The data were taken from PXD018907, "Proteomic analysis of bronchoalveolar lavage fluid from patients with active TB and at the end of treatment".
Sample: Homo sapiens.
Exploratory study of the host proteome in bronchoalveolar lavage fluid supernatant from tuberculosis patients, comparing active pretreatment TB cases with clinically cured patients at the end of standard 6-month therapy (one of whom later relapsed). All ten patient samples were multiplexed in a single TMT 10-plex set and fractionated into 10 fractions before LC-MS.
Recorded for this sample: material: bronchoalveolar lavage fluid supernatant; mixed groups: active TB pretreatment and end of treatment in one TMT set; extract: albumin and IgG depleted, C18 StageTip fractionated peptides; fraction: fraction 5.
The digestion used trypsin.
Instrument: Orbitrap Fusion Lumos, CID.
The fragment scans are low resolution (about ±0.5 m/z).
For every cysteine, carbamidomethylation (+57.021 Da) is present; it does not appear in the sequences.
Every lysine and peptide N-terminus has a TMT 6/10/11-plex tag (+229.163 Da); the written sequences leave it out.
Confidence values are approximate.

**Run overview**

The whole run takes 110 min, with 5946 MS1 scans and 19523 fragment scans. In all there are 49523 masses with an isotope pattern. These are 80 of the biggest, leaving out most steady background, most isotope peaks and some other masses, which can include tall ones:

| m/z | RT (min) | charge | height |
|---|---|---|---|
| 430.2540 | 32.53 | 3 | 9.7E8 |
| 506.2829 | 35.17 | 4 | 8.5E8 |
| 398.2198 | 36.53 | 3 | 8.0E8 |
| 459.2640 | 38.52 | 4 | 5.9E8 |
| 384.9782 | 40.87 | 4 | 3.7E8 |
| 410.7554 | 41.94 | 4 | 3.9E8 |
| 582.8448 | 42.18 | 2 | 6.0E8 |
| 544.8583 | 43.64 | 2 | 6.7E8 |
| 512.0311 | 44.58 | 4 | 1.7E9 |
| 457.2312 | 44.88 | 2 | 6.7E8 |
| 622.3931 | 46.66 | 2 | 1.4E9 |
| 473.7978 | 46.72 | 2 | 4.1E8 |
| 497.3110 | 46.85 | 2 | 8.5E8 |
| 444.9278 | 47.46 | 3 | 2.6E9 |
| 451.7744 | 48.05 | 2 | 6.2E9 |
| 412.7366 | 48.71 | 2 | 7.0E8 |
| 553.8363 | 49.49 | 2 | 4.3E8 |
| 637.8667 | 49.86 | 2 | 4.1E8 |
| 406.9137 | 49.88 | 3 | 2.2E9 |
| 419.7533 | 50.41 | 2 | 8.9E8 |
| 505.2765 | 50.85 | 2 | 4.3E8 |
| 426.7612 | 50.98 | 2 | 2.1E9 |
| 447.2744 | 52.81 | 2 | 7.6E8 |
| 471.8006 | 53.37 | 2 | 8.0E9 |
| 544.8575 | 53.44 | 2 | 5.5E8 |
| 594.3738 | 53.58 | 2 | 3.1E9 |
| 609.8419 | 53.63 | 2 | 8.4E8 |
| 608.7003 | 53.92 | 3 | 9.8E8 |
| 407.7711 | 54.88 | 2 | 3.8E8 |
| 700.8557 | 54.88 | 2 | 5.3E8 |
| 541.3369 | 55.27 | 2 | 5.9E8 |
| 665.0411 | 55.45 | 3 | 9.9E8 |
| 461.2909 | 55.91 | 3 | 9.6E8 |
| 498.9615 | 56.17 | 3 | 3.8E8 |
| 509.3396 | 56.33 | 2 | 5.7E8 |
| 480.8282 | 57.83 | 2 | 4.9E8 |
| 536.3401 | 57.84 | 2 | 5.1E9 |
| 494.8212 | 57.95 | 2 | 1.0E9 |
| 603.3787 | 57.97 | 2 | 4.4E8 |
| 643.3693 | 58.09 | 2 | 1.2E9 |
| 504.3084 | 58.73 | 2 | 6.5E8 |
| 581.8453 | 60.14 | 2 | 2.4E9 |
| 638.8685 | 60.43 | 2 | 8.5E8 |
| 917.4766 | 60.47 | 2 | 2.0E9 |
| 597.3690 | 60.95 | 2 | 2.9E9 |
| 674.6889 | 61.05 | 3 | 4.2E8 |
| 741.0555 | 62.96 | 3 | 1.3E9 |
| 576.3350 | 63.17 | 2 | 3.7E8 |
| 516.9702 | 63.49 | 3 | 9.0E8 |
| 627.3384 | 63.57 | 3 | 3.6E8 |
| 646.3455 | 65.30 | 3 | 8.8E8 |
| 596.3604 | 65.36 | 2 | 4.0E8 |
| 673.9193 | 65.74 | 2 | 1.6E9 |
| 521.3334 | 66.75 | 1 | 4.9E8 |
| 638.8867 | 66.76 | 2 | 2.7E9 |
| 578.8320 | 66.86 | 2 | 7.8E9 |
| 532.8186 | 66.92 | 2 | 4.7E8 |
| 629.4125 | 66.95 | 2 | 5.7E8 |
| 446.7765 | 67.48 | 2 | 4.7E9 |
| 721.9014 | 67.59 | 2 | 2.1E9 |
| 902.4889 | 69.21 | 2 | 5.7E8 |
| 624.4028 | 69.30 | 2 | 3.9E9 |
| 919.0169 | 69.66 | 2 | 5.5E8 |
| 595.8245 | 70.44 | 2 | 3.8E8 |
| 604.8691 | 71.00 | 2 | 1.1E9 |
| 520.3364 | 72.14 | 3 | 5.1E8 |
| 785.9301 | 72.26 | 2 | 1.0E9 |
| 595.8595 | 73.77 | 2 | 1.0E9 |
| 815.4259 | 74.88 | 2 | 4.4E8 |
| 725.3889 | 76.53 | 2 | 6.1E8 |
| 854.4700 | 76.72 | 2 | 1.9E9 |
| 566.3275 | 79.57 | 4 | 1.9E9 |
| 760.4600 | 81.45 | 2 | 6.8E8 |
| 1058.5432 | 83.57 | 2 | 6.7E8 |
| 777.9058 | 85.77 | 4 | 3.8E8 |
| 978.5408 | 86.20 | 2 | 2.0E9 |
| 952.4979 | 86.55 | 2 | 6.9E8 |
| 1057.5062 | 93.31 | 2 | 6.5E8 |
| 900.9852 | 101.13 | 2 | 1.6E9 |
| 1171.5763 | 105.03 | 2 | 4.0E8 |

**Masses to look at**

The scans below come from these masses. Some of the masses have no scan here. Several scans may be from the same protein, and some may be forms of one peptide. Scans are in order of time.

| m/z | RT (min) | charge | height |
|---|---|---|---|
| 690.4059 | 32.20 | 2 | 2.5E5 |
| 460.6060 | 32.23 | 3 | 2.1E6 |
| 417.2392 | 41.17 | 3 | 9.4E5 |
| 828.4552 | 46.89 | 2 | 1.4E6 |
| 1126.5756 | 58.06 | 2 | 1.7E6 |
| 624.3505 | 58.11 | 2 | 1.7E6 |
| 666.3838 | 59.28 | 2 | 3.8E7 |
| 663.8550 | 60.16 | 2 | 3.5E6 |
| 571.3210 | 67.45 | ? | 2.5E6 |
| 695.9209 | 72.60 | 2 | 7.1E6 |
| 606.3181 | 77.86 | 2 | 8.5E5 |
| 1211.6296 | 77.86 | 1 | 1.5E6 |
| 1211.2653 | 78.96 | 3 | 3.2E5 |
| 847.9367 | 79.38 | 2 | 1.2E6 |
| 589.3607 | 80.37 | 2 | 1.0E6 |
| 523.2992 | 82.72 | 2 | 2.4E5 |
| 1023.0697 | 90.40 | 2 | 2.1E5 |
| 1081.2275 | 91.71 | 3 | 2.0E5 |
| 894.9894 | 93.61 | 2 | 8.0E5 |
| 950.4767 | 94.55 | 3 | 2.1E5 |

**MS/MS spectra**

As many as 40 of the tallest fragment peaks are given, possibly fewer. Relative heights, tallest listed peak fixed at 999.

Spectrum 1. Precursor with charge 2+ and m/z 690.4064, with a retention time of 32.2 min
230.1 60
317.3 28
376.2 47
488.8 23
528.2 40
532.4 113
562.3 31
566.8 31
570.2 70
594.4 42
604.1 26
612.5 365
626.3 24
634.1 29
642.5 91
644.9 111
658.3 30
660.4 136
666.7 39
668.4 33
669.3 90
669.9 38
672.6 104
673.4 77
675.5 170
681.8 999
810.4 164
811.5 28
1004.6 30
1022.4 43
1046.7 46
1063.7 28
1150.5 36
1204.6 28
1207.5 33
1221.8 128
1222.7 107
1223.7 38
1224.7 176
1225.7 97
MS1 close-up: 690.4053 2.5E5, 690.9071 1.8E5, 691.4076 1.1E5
Ion assignments:
  376.2 y1 +K
  626.3 y3 +SY
  810.4 y5 +PS
  1063.7 y7 +PR
  532.4 y7(2+)
  317.3 b1 +S
  570.2 b3 +PR
  1004.6 b7
  1046.7 y7-NH3
  681.8 parent-H2O(2+)
  811.5 y5 13C
Proposed peptides: {"SPRPSSYK": 0.85, "anything else": 0.15}
Protein: Plasminogen (PLG, P00747)

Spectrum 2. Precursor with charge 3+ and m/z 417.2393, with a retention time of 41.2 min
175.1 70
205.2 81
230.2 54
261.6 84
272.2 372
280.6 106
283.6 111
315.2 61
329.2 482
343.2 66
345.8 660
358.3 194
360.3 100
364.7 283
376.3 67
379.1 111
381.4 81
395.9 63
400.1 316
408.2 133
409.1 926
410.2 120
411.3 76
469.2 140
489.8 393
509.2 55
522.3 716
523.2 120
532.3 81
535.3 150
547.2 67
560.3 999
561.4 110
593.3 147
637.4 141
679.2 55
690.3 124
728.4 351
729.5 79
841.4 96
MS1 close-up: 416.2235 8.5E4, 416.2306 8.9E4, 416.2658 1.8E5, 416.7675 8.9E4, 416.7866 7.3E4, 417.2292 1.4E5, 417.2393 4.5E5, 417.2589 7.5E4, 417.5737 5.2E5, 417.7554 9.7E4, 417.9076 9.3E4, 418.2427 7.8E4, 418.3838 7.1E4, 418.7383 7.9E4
Ion assignments:
  175.1 y1 +R
  272.2 y2 +P
  409.1 y3 +H
  205.2 y3(2+)
  522.3 y4 +I
  261.6 y4(2+)
  593.3 y5 +A
  690.3 y6 +P
  345.8 y6(2+)
  343.2 b1 +L
  560.3 b3 +GC
  280.6 b3(2+)
  329.2 b4(2+) +P
  728.4 b5 +A
  364.7 b5(2+)
  841.4 b6 +I
  489.8 b7(2+) +H
  315.2 a1
  532.3 a3
  410.2 y3 13C
  523.2 y4 13C
  561.4 b3 13C
  729.5 b5 13C
Proposed peptides: {"LGCPAIHPR": 0.99}
Protein: N-acetylmuramoyl-L-alanine amidase (PGLYRP2, Q96PD5)

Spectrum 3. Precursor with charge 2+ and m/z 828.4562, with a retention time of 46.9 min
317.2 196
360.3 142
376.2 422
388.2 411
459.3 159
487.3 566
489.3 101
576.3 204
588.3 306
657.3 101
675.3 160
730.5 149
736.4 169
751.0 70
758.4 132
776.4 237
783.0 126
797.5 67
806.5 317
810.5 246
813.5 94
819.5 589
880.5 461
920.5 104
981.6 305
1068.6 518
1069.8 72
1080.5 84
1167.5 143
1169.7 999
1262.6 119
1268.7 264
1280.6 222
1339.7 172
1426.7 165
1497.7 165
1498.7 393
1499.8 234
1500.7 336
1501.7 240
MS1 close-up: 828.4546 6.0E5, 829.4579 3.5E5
Ion assignments:
  376.2 y1 +K
  489.3 y2 +I
  576.3 y3 +S
  736.4 y4 +C
  880.5 y6 +GS
  981.6 y7 +T
  1068.6 y8 +S
  1169.7 y9 +T
  1268.7 y10 +V
  1339.7 y11 +A
  317.2 b1 +S
  388.2 b2 +A
  487.3 b3 +V
  588.3 b4 +T
  675.3 b5 +S
  776.4 b6 +T
  920.5 b8 +GS
  1080.5 b9 +C
  1167.5 b10 +S
  1280.6 b11 +I
  657.3 b5-H2O
  758.4 b6-H2O
  1262.6 b11-H2O
  360.3 a2
  459.3 a3
  819.5 parent-H2O(2+)
  1069.8 y8 13C
Proposed peptides: {"SAVTSTGSCSIK": 0.99}
Protein: Multiple epidermal growth factor-like domains protein 9 (MEGF9, Q9H1U4)

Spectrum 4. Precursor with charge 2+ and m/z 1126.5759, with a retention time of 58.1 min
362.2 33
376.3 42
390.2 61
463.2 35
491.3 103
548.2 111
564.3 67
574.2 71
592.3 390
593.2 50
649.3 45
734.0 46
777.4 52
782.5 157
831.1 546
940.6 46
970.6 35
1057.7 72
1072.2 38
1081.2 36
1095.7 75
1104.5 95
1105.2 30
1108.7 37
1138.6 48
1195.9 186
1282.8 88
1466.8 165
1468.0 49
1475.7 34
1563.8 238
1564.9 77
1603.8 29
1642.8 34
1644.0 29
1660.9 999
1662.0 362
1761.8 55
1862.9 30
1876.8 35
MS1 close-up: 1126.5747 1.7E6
Ion assignments:
  376.3 y1 +K
  649.3 y3 +CL
  777.4 y4 +Q
  940.6 y5 +Y
  1138.6 y7 +PT
  1282.8 y9 +SG
  1466.8 y11 +PS
  734.0 y11(2+)
  1563.8 y12 +P
  782.5 y12(2+)
  1660.9 y13 +P
  831.1 y13(2+)
  1761.8 y14 +T
  1862.9 y15 +T
  390.2 b1 +C
  491.3 b2 +T
  592.3 b3 +T
  970.6 b7
  1475.7 b12
  1603.8 b13 +Q
  1876.8 b15 +CL
  1642.8 y13-H2O
  574.2 b3-H2O
  362.2 a1
  463.2 a2
  564.3 a3
  593.2 b3 13C
  1468.0 y11 13C
  1564.9 y12 13C
  1644.0 y13-H2O 13C
  1662.0 y13 13C
Proposed peptides: {"CTTPPPSSGPTYQCLK": 0.99}
Protein: Plasminogen (PLG, P00747)

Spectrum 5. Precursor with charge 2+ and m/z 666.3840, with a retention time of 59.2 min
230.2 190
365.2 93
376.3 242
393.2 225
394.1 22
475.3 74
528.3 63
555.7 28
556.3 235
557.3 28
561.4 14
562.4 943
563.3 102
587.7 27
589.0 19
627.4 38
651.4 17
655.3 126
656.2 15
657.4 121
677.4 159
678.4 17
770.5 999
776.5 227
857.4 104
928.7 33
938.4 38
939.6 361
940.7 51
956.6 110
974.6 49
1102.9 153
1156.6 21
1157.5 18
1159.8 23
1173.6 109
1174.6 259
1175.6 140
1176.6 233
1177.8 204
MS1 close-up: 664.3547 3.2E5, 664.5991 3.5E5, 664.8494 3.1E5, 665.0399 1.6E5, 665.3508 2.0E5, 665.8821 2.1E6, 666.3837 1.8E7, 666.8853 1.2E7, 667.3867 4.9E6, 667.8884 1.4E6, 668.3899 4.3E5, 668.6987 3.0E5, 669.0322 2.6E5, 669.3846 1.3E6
Ion assignments:
  376.3 y1 +K
  475.3 y2 +V
  562.4 y3 +S
  677.4 y4 +D
  776.5 y5 +V
  939.6 y6 +Y
  393.2 b1 +Y
  556.3 b2 +Y
  655.3 b3 +V
  770.5 b4 +D
  857.4 b5 +S
  956.6 b6 +V
  938.4 b6-H2O
  365.2 a1
  528.3 a2
  627.4 a3
  657.4 parent-H2O(2+)
  394.1 b1 13C
  557.3 b2 13C
  563.3 y3 13C
  656.2 b3 13C
  678.4 y4 13C
  940.7 y6 13C
Proposed peptides: {"YYVDSVK": 0.99}
Protein: Immunoglobulin heavy variable 3-7 (IGHV3-7, P01780)

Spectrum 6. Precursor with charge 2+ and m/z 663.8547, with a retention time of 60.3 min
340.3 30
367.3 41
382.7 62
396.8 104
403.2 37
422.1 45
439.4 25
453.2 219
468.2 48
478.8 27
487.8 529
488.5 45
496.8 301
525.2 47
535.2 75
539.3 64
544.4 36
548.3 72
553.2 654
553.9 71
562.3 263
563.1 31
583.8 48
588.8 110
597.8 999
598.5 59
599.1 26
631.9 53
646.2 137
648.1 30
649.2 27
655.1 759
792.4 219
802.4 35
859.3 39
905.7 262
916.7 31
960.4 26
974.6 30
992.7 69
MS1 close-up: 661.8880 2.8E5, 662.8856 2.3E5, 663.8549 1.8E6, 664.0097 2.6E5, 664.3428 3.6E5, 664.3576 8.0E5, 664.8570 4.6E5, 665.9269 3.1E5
Ion assignments:
  422.1 y4
  535.2 y5 +L
  802.4 y8 +PGI
  859.3 y9 +G
  960.4 y10 +T
  367.3 b1 +H
  468.2 b2 +T
  525.2 b3 +G
  792.4 b6 +PGI
  396.8 b6(2+)
  905.7 b7 +L
  453.2 b7(2+)
  992.7 b8 +S
  496.8 b8(2+)
  562.3 b9(2+) +M
  597.8 b10(2+) +A
  974.6 b8-H2O
  588.8 b10-H2O(2+)
  655.1 parent-H2O(2+)
Proposed peptides: {"HTGPGILSMAN": 0.50, "HTGPGLLSMAN": 0.50}
I/L variants: identical fragment masses.
Protein: Peptidyl-prolyl cis-trans isomerase A (PPIA, P62937) (or a close relative)

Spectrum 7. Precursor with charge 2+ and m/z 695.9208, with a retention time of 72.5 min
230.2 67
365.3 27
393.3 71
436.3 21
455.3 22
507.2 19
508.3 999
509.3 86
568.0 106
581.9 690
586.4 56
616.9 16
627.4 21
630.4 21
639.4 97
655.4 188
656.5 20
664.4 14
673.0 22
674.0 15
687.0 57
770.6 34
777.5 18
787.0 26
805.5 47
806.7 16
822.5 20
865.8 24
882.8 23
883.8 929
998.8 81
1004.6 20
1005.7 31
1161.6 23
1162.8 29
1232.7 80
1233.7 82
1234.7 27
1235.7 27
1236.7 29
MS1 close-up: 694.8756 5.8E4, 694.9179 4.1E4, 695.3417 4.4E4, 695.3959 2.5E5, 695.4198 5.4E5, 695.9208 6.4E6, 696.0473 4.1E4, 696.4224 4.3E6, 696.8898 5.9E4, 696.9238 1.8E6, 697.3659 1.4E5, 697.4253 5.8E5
Ion assignments:
  586.4 y3 +KPL
  883.8 y6 +PSL
  998.8 y7 +D
  393.3 b1 +Y
  508.3 b2 +D
  805.5 b5 +PSL
  1162.8 b6 +K
  581.9 b6(2+)
  865.8 y6-H2O
  365.3 a1
  687.0 parent-H2O(2+)
  509.3 b2 13C
Proposed peptides: {"YDPSLKPL": 0.99}
Protein: Carbonic anhydrase 2 (CA2, P00918)

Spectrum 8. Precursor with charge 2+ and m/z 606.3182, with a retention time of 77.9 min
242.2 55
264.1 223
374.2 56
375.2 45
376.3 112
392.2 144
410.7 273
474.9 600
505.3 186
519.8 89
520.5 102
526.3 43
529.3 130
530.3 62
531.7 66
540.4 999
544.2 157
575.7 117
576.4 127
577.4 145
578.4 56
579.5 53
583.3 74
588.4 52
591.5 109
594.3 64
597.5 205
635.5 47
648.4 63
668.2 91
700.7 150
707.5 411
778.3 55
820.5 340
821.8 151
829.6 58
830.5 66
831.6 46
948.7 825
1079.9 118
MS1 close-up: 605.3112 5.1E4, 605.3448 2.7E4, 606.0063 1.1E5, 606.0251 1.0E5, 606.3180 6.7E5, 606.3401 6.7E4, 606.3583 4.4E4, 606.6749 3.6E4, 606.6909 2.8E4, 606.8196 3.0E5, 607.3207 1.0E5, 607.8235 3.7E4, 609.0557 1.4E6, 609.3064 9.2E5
Ion assignments:
  264.1 y2 +MN
  392.2 y3 +Q
  505.3 y4 +L
  668.2 y5 +Y
  544.2 b3 +NSL
  707.5 b4 +Y
  820.5 b5 +L
  948.7 b6 +Q
  374.2 y3-H2O
  526.3 b3-H2O
  597.5 parent-H2O(2+)
Proposed peptides: {"NSLYLQMN": 0.99}
Protein: Immunoglobulin heavy variable 3-7 (IGHV3-7, P01780) (or a close relative)

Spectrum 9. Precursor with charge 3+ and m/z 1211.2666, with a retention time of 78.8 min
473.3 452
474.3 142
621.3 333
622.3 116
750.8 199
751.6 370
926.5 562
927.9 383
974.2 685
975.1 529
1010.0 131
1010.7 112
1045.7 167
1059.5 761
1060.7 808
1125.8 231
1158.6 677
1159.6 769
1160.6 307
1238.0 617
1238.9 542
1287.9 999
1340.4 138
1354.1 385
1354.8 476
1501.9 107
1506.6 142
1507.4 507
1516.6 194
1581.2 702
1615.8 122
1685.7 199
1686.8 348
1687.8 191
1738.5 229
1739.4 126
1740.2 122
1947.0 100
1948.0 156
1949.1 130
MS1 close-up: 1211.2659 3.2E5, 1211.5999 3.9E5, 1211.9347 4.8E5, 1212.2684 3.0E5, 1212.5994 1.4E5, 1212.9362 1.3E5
Ion assignments:
  473.3 y2 +PK
  926.5 y6
  1615.8 y10
  1947.0 y13 +PSF
  974.2 y13(2+)
  1010.0 y14(2+) +A
  1238.0 y18(2+)
  621.3 b3 +LYD
  1059.5 b6 +YCD
  1158.6 b7 +V
  1685.7 b12
  1354.1 b19(2+)
  750.8 y16(3+) or y9(2+)
  1506.6 y22(2+) or b22-H2O(2+)
  474.3 y2 13C
  622.3 b3 13C
Proposed peptides: {"LYDYCDVPQCAAPSFDCGKPQVEPK": 0.90}
Protein: Plasminogen (PLG, P00747)

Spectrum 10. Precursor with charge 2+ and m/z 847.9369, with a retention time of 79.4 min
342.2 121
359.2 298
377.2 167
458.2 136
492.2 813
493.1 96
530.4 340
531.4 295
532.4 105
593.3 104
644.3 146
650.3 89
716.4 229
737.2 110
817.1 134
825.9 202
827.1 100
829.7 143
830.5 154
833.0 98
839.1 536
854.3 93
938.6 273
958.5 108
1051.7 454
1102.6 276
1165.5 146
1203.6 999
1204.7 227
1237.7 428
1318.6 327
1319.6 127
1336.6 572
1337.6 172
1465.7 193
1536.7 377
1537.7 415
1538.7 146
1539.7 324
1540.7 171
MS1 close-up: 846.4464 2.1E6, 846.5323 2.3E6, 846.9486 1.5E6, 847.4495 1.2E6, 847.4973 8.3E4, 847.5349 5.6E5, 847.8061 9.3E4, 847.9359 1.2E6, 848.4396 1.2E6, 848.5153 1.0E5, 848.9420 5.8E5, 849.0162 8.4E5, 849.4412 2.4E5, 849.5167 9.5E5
Ion assignments:
  359.2 y3 +PSR
  458.2 y4 +V
  644.3 y5 +W
  958.5 y8 +SNL
  1102.6 y10 +GS
  1203.6 y11 +T
  1318.6 y12 +D
  377.2 b1 +F
  492.2 b2 +D
  593.3 b3 +T
  650.3 b4 +G
  737.2 b5 +S
  1051.7 b8 +SNL
  1237.7 b9 +W
  1336.6 b10 +V
  342.2 y3-NH3
  839.1 parent-H2O(2+)
  493.1 b2 13C
  1204.7 y11 13C
  1319.6 y12 13C
  1337.6 b10 13C
Proposed peptides: {"FDTGSSNLWVPSR": 0.99}
Protein: Napsin-A (NAPSA, O96009)

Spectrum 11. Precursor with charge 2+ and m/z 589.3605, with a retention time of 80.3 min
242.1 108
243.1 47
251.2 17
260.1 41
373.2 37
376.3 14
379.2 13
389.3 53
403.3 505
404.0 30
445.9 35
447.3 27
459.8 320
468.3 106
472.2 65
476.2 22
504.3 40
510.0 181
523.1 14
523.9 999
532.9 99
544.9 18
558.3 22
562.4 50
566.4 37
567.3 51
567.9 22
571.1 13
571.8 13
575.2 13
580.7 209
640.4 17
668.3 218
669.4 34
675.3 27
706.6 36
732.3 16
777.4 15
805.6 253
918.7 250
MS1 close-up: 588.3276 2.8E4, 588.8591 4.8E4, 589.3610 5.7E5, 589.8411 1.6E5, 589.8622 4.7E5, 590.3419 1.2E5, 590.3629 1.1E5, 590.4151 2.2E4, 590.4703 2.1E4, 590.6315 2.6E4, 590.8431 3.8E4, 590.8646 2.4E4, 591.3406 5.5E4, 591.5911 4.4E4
Ion assignments:
  260.1 y2 +QL
  373.2 y3 +L
  510.0 y4 +H
  706.6 y6 +PV
  472.2 b2 +LE
  668.3 b4 +PV
  805.6 b5 +H
  403.3 b5(2+)
  918.7 b6 +L
  459.8 b6(2+)
  523.9 b7(2+) +Q
  242.1 y2-H2O
  669.4 b4 13C
Proposed peptides: {"LEPVHLQL": 0.99}
Protein: N-acetylmuramoyl-L-alanine amidase (PGLYRP2, Q96PD5)

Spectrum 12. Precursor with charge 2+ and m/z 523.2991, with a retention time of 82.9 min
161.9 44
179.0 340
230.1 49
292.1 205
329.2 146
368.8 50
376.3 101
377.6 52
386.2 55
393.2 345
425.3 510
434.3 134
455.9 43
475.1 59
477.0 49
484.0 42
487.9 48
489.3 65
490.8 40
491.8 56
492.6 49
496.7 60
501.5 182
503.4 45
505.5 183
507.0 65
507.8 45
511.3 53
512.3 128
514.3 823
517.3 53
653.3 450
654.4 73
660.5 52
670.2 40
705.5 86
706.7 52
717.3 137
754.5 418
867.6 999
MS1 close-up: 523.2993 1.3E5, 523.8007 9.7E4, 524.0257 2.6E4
Ion assignments:
  179.0 y1 +C
  292.1 y2 +L
  393.2 y3 +T
  717.3 y7
  329.2 b1 +V
  386.2 b2 +G
  653.3 b5 +PGL
  754.5 b6 +T
  867.6 b7 +L
  512.3 a4
  514.3 parent-H2O(2+)
  654.4 b5 13C
Proposed peptides: {"VGPGLTLC": 0.98}
Protein: Napsin-A (NAPSA, O96009)

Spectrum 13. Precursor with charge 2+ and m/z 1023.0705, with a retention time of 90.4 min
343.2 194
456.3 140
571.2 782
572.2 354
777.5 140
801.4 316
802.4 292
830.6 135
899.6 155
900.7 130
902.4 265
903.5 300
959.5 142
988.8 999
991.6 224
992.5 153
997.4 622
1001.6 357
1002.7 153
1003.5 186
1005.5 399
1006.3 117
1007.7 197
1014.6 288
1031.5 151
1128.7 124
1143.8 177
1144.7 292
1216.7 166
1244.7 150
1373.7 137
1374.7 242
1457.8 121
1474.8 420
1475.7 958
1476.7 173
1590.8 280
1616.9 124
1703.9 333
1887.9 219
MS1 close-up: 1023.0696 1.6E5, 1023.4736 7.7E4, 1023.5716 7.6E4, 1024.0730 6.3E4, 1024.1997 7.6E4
Ion assignments:
  801.4 y7
  902.4 y8 +T
  1128.7 y10 +LI
  1373.7 y13 +GTS
  1474.8 y14 +T
  343.2 b1 +I
  456.3 b2 +L
  571.2 b3 +D
  830.6 b6 +TGT
  1143.8 b9 +SLI
  1244.7 b10 +T
  1457.8 y14-NH3
  899.6 b7-H2O
  572.2 b3 13C
Proposed peptides: {"ILDTGTSLITGPTEEIR": 0.99}
Protein: Napsin-A (NAPSA, O96009)

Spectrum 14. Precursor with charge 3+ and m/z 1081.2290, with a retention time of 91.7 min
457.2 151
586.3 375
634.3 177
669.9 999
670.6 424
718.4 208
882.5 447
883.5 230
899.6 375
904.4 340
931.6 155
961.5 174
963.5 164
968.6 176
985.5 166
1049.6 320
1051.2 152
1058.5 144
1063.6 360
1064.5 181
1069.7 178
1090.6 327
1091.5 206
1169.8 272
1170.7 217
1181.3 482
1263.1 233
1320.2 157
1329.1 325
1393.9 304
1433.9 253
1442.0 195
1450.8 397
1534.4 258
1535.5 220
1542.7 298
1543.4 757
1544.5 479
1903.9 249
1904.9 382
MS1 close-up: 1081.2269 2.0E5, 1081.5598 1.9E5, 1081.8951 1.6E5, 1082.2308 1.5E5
Ion assignments:
  586.3 y3 +PLK
  882.5 y6 +PAQ
  669.9 y9(2+) +NWR
  963.5 y14(2+)
  1169.8 y18(2+)
  1263.1 y20(2+) +GE
  457.2 b2 +LN
  718.4 b4 +FN
  904.4 b6 +GE
  961.5 b7 +G
  1090.6 b8 +E
  1903.9 b15
  1329.1 b21(2+)
  1433.9 b23(2+) +PL
  883.5 y6 13C
  1091.5 b8 13C
Proposed peptides: {"LNFNGEGEPEELMVDNWRPAQPLK": 0.90}
Protein: Carbonic anhydrase 2 (CA2, P00918)

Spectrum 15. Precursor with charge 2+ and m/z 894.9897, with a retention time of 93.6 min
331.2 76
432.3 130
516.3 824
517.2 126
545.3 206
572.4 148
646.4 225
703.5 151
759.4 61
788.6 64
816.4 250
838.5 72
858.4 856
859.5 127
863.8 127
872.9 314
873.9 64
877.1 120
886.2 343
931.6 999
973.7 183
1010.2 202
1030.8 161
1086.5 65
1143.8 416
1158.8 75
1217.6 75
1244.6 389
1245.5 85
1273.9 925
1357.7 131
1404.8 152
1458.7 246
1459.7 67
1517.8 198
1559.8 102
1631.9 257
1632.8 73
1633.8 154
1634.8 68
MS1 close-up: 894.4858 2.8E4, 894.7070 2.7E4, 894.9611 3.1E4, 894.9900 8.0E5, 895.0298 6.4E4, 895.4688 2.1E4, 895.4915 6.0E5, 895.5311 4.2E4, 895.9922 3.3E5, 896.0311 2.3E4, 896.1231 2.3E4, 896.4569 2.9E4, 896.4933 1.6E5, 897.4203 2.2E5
Ion assignments:
  516.3 y4
  759.4 y6 +QD
  858.4 y7 +V
  973.7 y8 +D
  1086.5 y9 +L
  1143.8 y10 +G
  572.4 y10(2+)
  1244.6 y11 +T
  1357.7 y12 +L
  1458.7 y13 +T
  331.2 b1 +T
  432.3 b2 +T
  545.3 b3 +L
  646.4 b4 +T
  703.5 b5 +G
  816.4 b6 +L
  931.6 b7 +D
  1030.8 b8 +V
  1158.8 b9 +Q
  1404.8 b11 +DM
  1517.8 b12 +L
  788.6 a6
  886.2 parent-H2O(2+)
  517.2 y4 13C
  859.5 y7 13C
  1245.5 y11 13C
  1459.7 y13 13C
Proposed peptides: {"TTLTGLDVQDMLPR": 0.99}
Protein: Carbonic anhydrase 6 (CA6, P23280)

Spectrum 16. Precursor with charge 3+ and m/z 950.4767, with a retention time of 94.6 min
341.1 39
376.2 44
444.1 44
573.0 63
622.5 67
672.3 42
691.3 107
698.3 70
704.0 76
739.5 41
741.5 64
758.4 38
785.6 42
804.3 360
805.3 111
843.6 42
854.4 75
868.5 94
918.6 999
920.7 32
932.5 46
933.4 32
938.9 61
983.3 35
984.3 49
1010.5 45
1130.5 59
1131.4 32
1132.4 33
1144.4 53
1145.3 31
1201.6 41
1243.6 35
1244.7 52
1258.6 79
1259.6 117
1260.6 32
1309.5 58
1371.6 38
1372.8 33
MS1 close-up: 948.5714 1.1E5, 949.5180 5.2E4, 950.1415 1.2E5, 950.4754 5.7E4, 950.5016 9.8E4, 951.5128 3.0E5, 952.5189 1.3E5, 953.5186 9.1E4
Ion assignments:
  698.3 y6
  868.5 y8 +GL
  983.3 y9 +D
  1130.5 y10 +F
  1201.6 y11 +A
  1258.6 y12 +G
  1371.6 y13 +L
  691.3 b4
  804.3 b5 +I
  1243.6 b9
  1010.5 b17-H2O(2+)
  805.3 b5 13C
  1131.4 y10 13C
  1372.8 y13 13C
Proposed peptides: {"MSENIPNEVYALGAFDGLHTVEGR via the M+1 peak": 0.99}
Protein: Pantetheinase (VNN1, O95497)

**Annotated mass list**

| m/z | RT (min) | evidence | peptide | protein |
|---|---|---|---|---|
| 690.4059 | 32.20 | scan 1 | SPRPSSYK | PLG |
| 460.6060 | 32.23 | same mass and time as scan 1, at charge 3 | SPRPSSYK | PLG |
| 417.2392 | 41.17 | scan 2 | LGCPAIHPR | PGLYRP2 |
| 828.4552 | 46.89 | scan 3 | SAVTSTGSCSIK | MEGF9 |
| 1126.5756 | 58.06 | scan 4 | CTTPPPSSGPTYQCLK | PLG |
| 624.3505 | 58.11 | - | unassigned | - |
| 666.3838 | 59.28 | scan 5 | YYVDSVK | IGHV3-7 |
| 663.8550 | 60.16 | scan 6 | HTGPGILSMAN (I or L uncertain) | PPIA (or a close relative) |
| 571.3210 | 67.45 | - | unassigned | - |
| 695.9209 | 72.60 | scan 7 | YDPSLKPL | CA2 |
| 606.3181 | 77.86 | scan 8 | NSLYLQMN | IGHV3-7 (or a close relative) |
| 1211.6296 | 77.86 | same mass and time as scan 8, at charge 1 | NSLYLQMN | IGHV3-7 (or a close relative) |
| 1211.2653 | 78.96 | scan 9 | LYDYCDVPQCAAPSFDCGKPQVEPK | PLG |
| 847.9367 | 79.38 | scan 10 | FDTGSSNLWVPSR | NAPSA |
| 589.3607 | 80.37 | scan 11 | LEPVHLQL | PGLYRP2 |
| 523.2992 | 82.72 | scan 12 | VGPGLTLC | NAPSA |
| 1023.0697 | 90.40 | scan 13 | ILDTGTSLITGPTEEIR | NAPSA |
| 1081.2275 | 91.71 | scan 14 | LNFNGEGEPEELMVDNWRPAQPLK | CA2 |
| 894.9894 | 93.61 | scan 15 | TTLTGLDVQDMLPR | CA6 |
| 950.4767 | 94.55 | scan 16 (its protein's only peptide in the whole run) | MSENIPNEVYALGAFDGLHTVEGR via the M+1 peak | VNN1 (rests on one peptide) |

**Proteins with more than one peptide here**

- Scans 1, 4 and 9: 3 peptides of Plasminogen (PLG, P00747). These scans cover residues 262-277, 551-575 and 627-634 of its 810 residues.
- Scans 2 and 11: 2 peptides of N-acetylmuramoyl-L-alanine amidase (PGLYRP2, Q96PD5). These scans cover residues 346-353 and 377-385 of its 576 residues.
- Scans 5 and 8: 2 peptides of Immunoglobulin heavy variable 3-7 (IGHV3-7, P01780). These scans cover residues 78-84 and 96-103 of its 117 residues. 1 of the peptides could also come from a close relative.
- Scans 7 and 14: 2 peptides of Carbonic anhydrase 2 (CA2, P00918). These scans cover residues 40-47 and 228-251 of its 260 residues.
- Scans 10, 12 and 13: 3 peptides of Napsin-A (NAPSA, O96009). These scans cover residues 95-107, 267-274 and 281-297 of its 420 residues.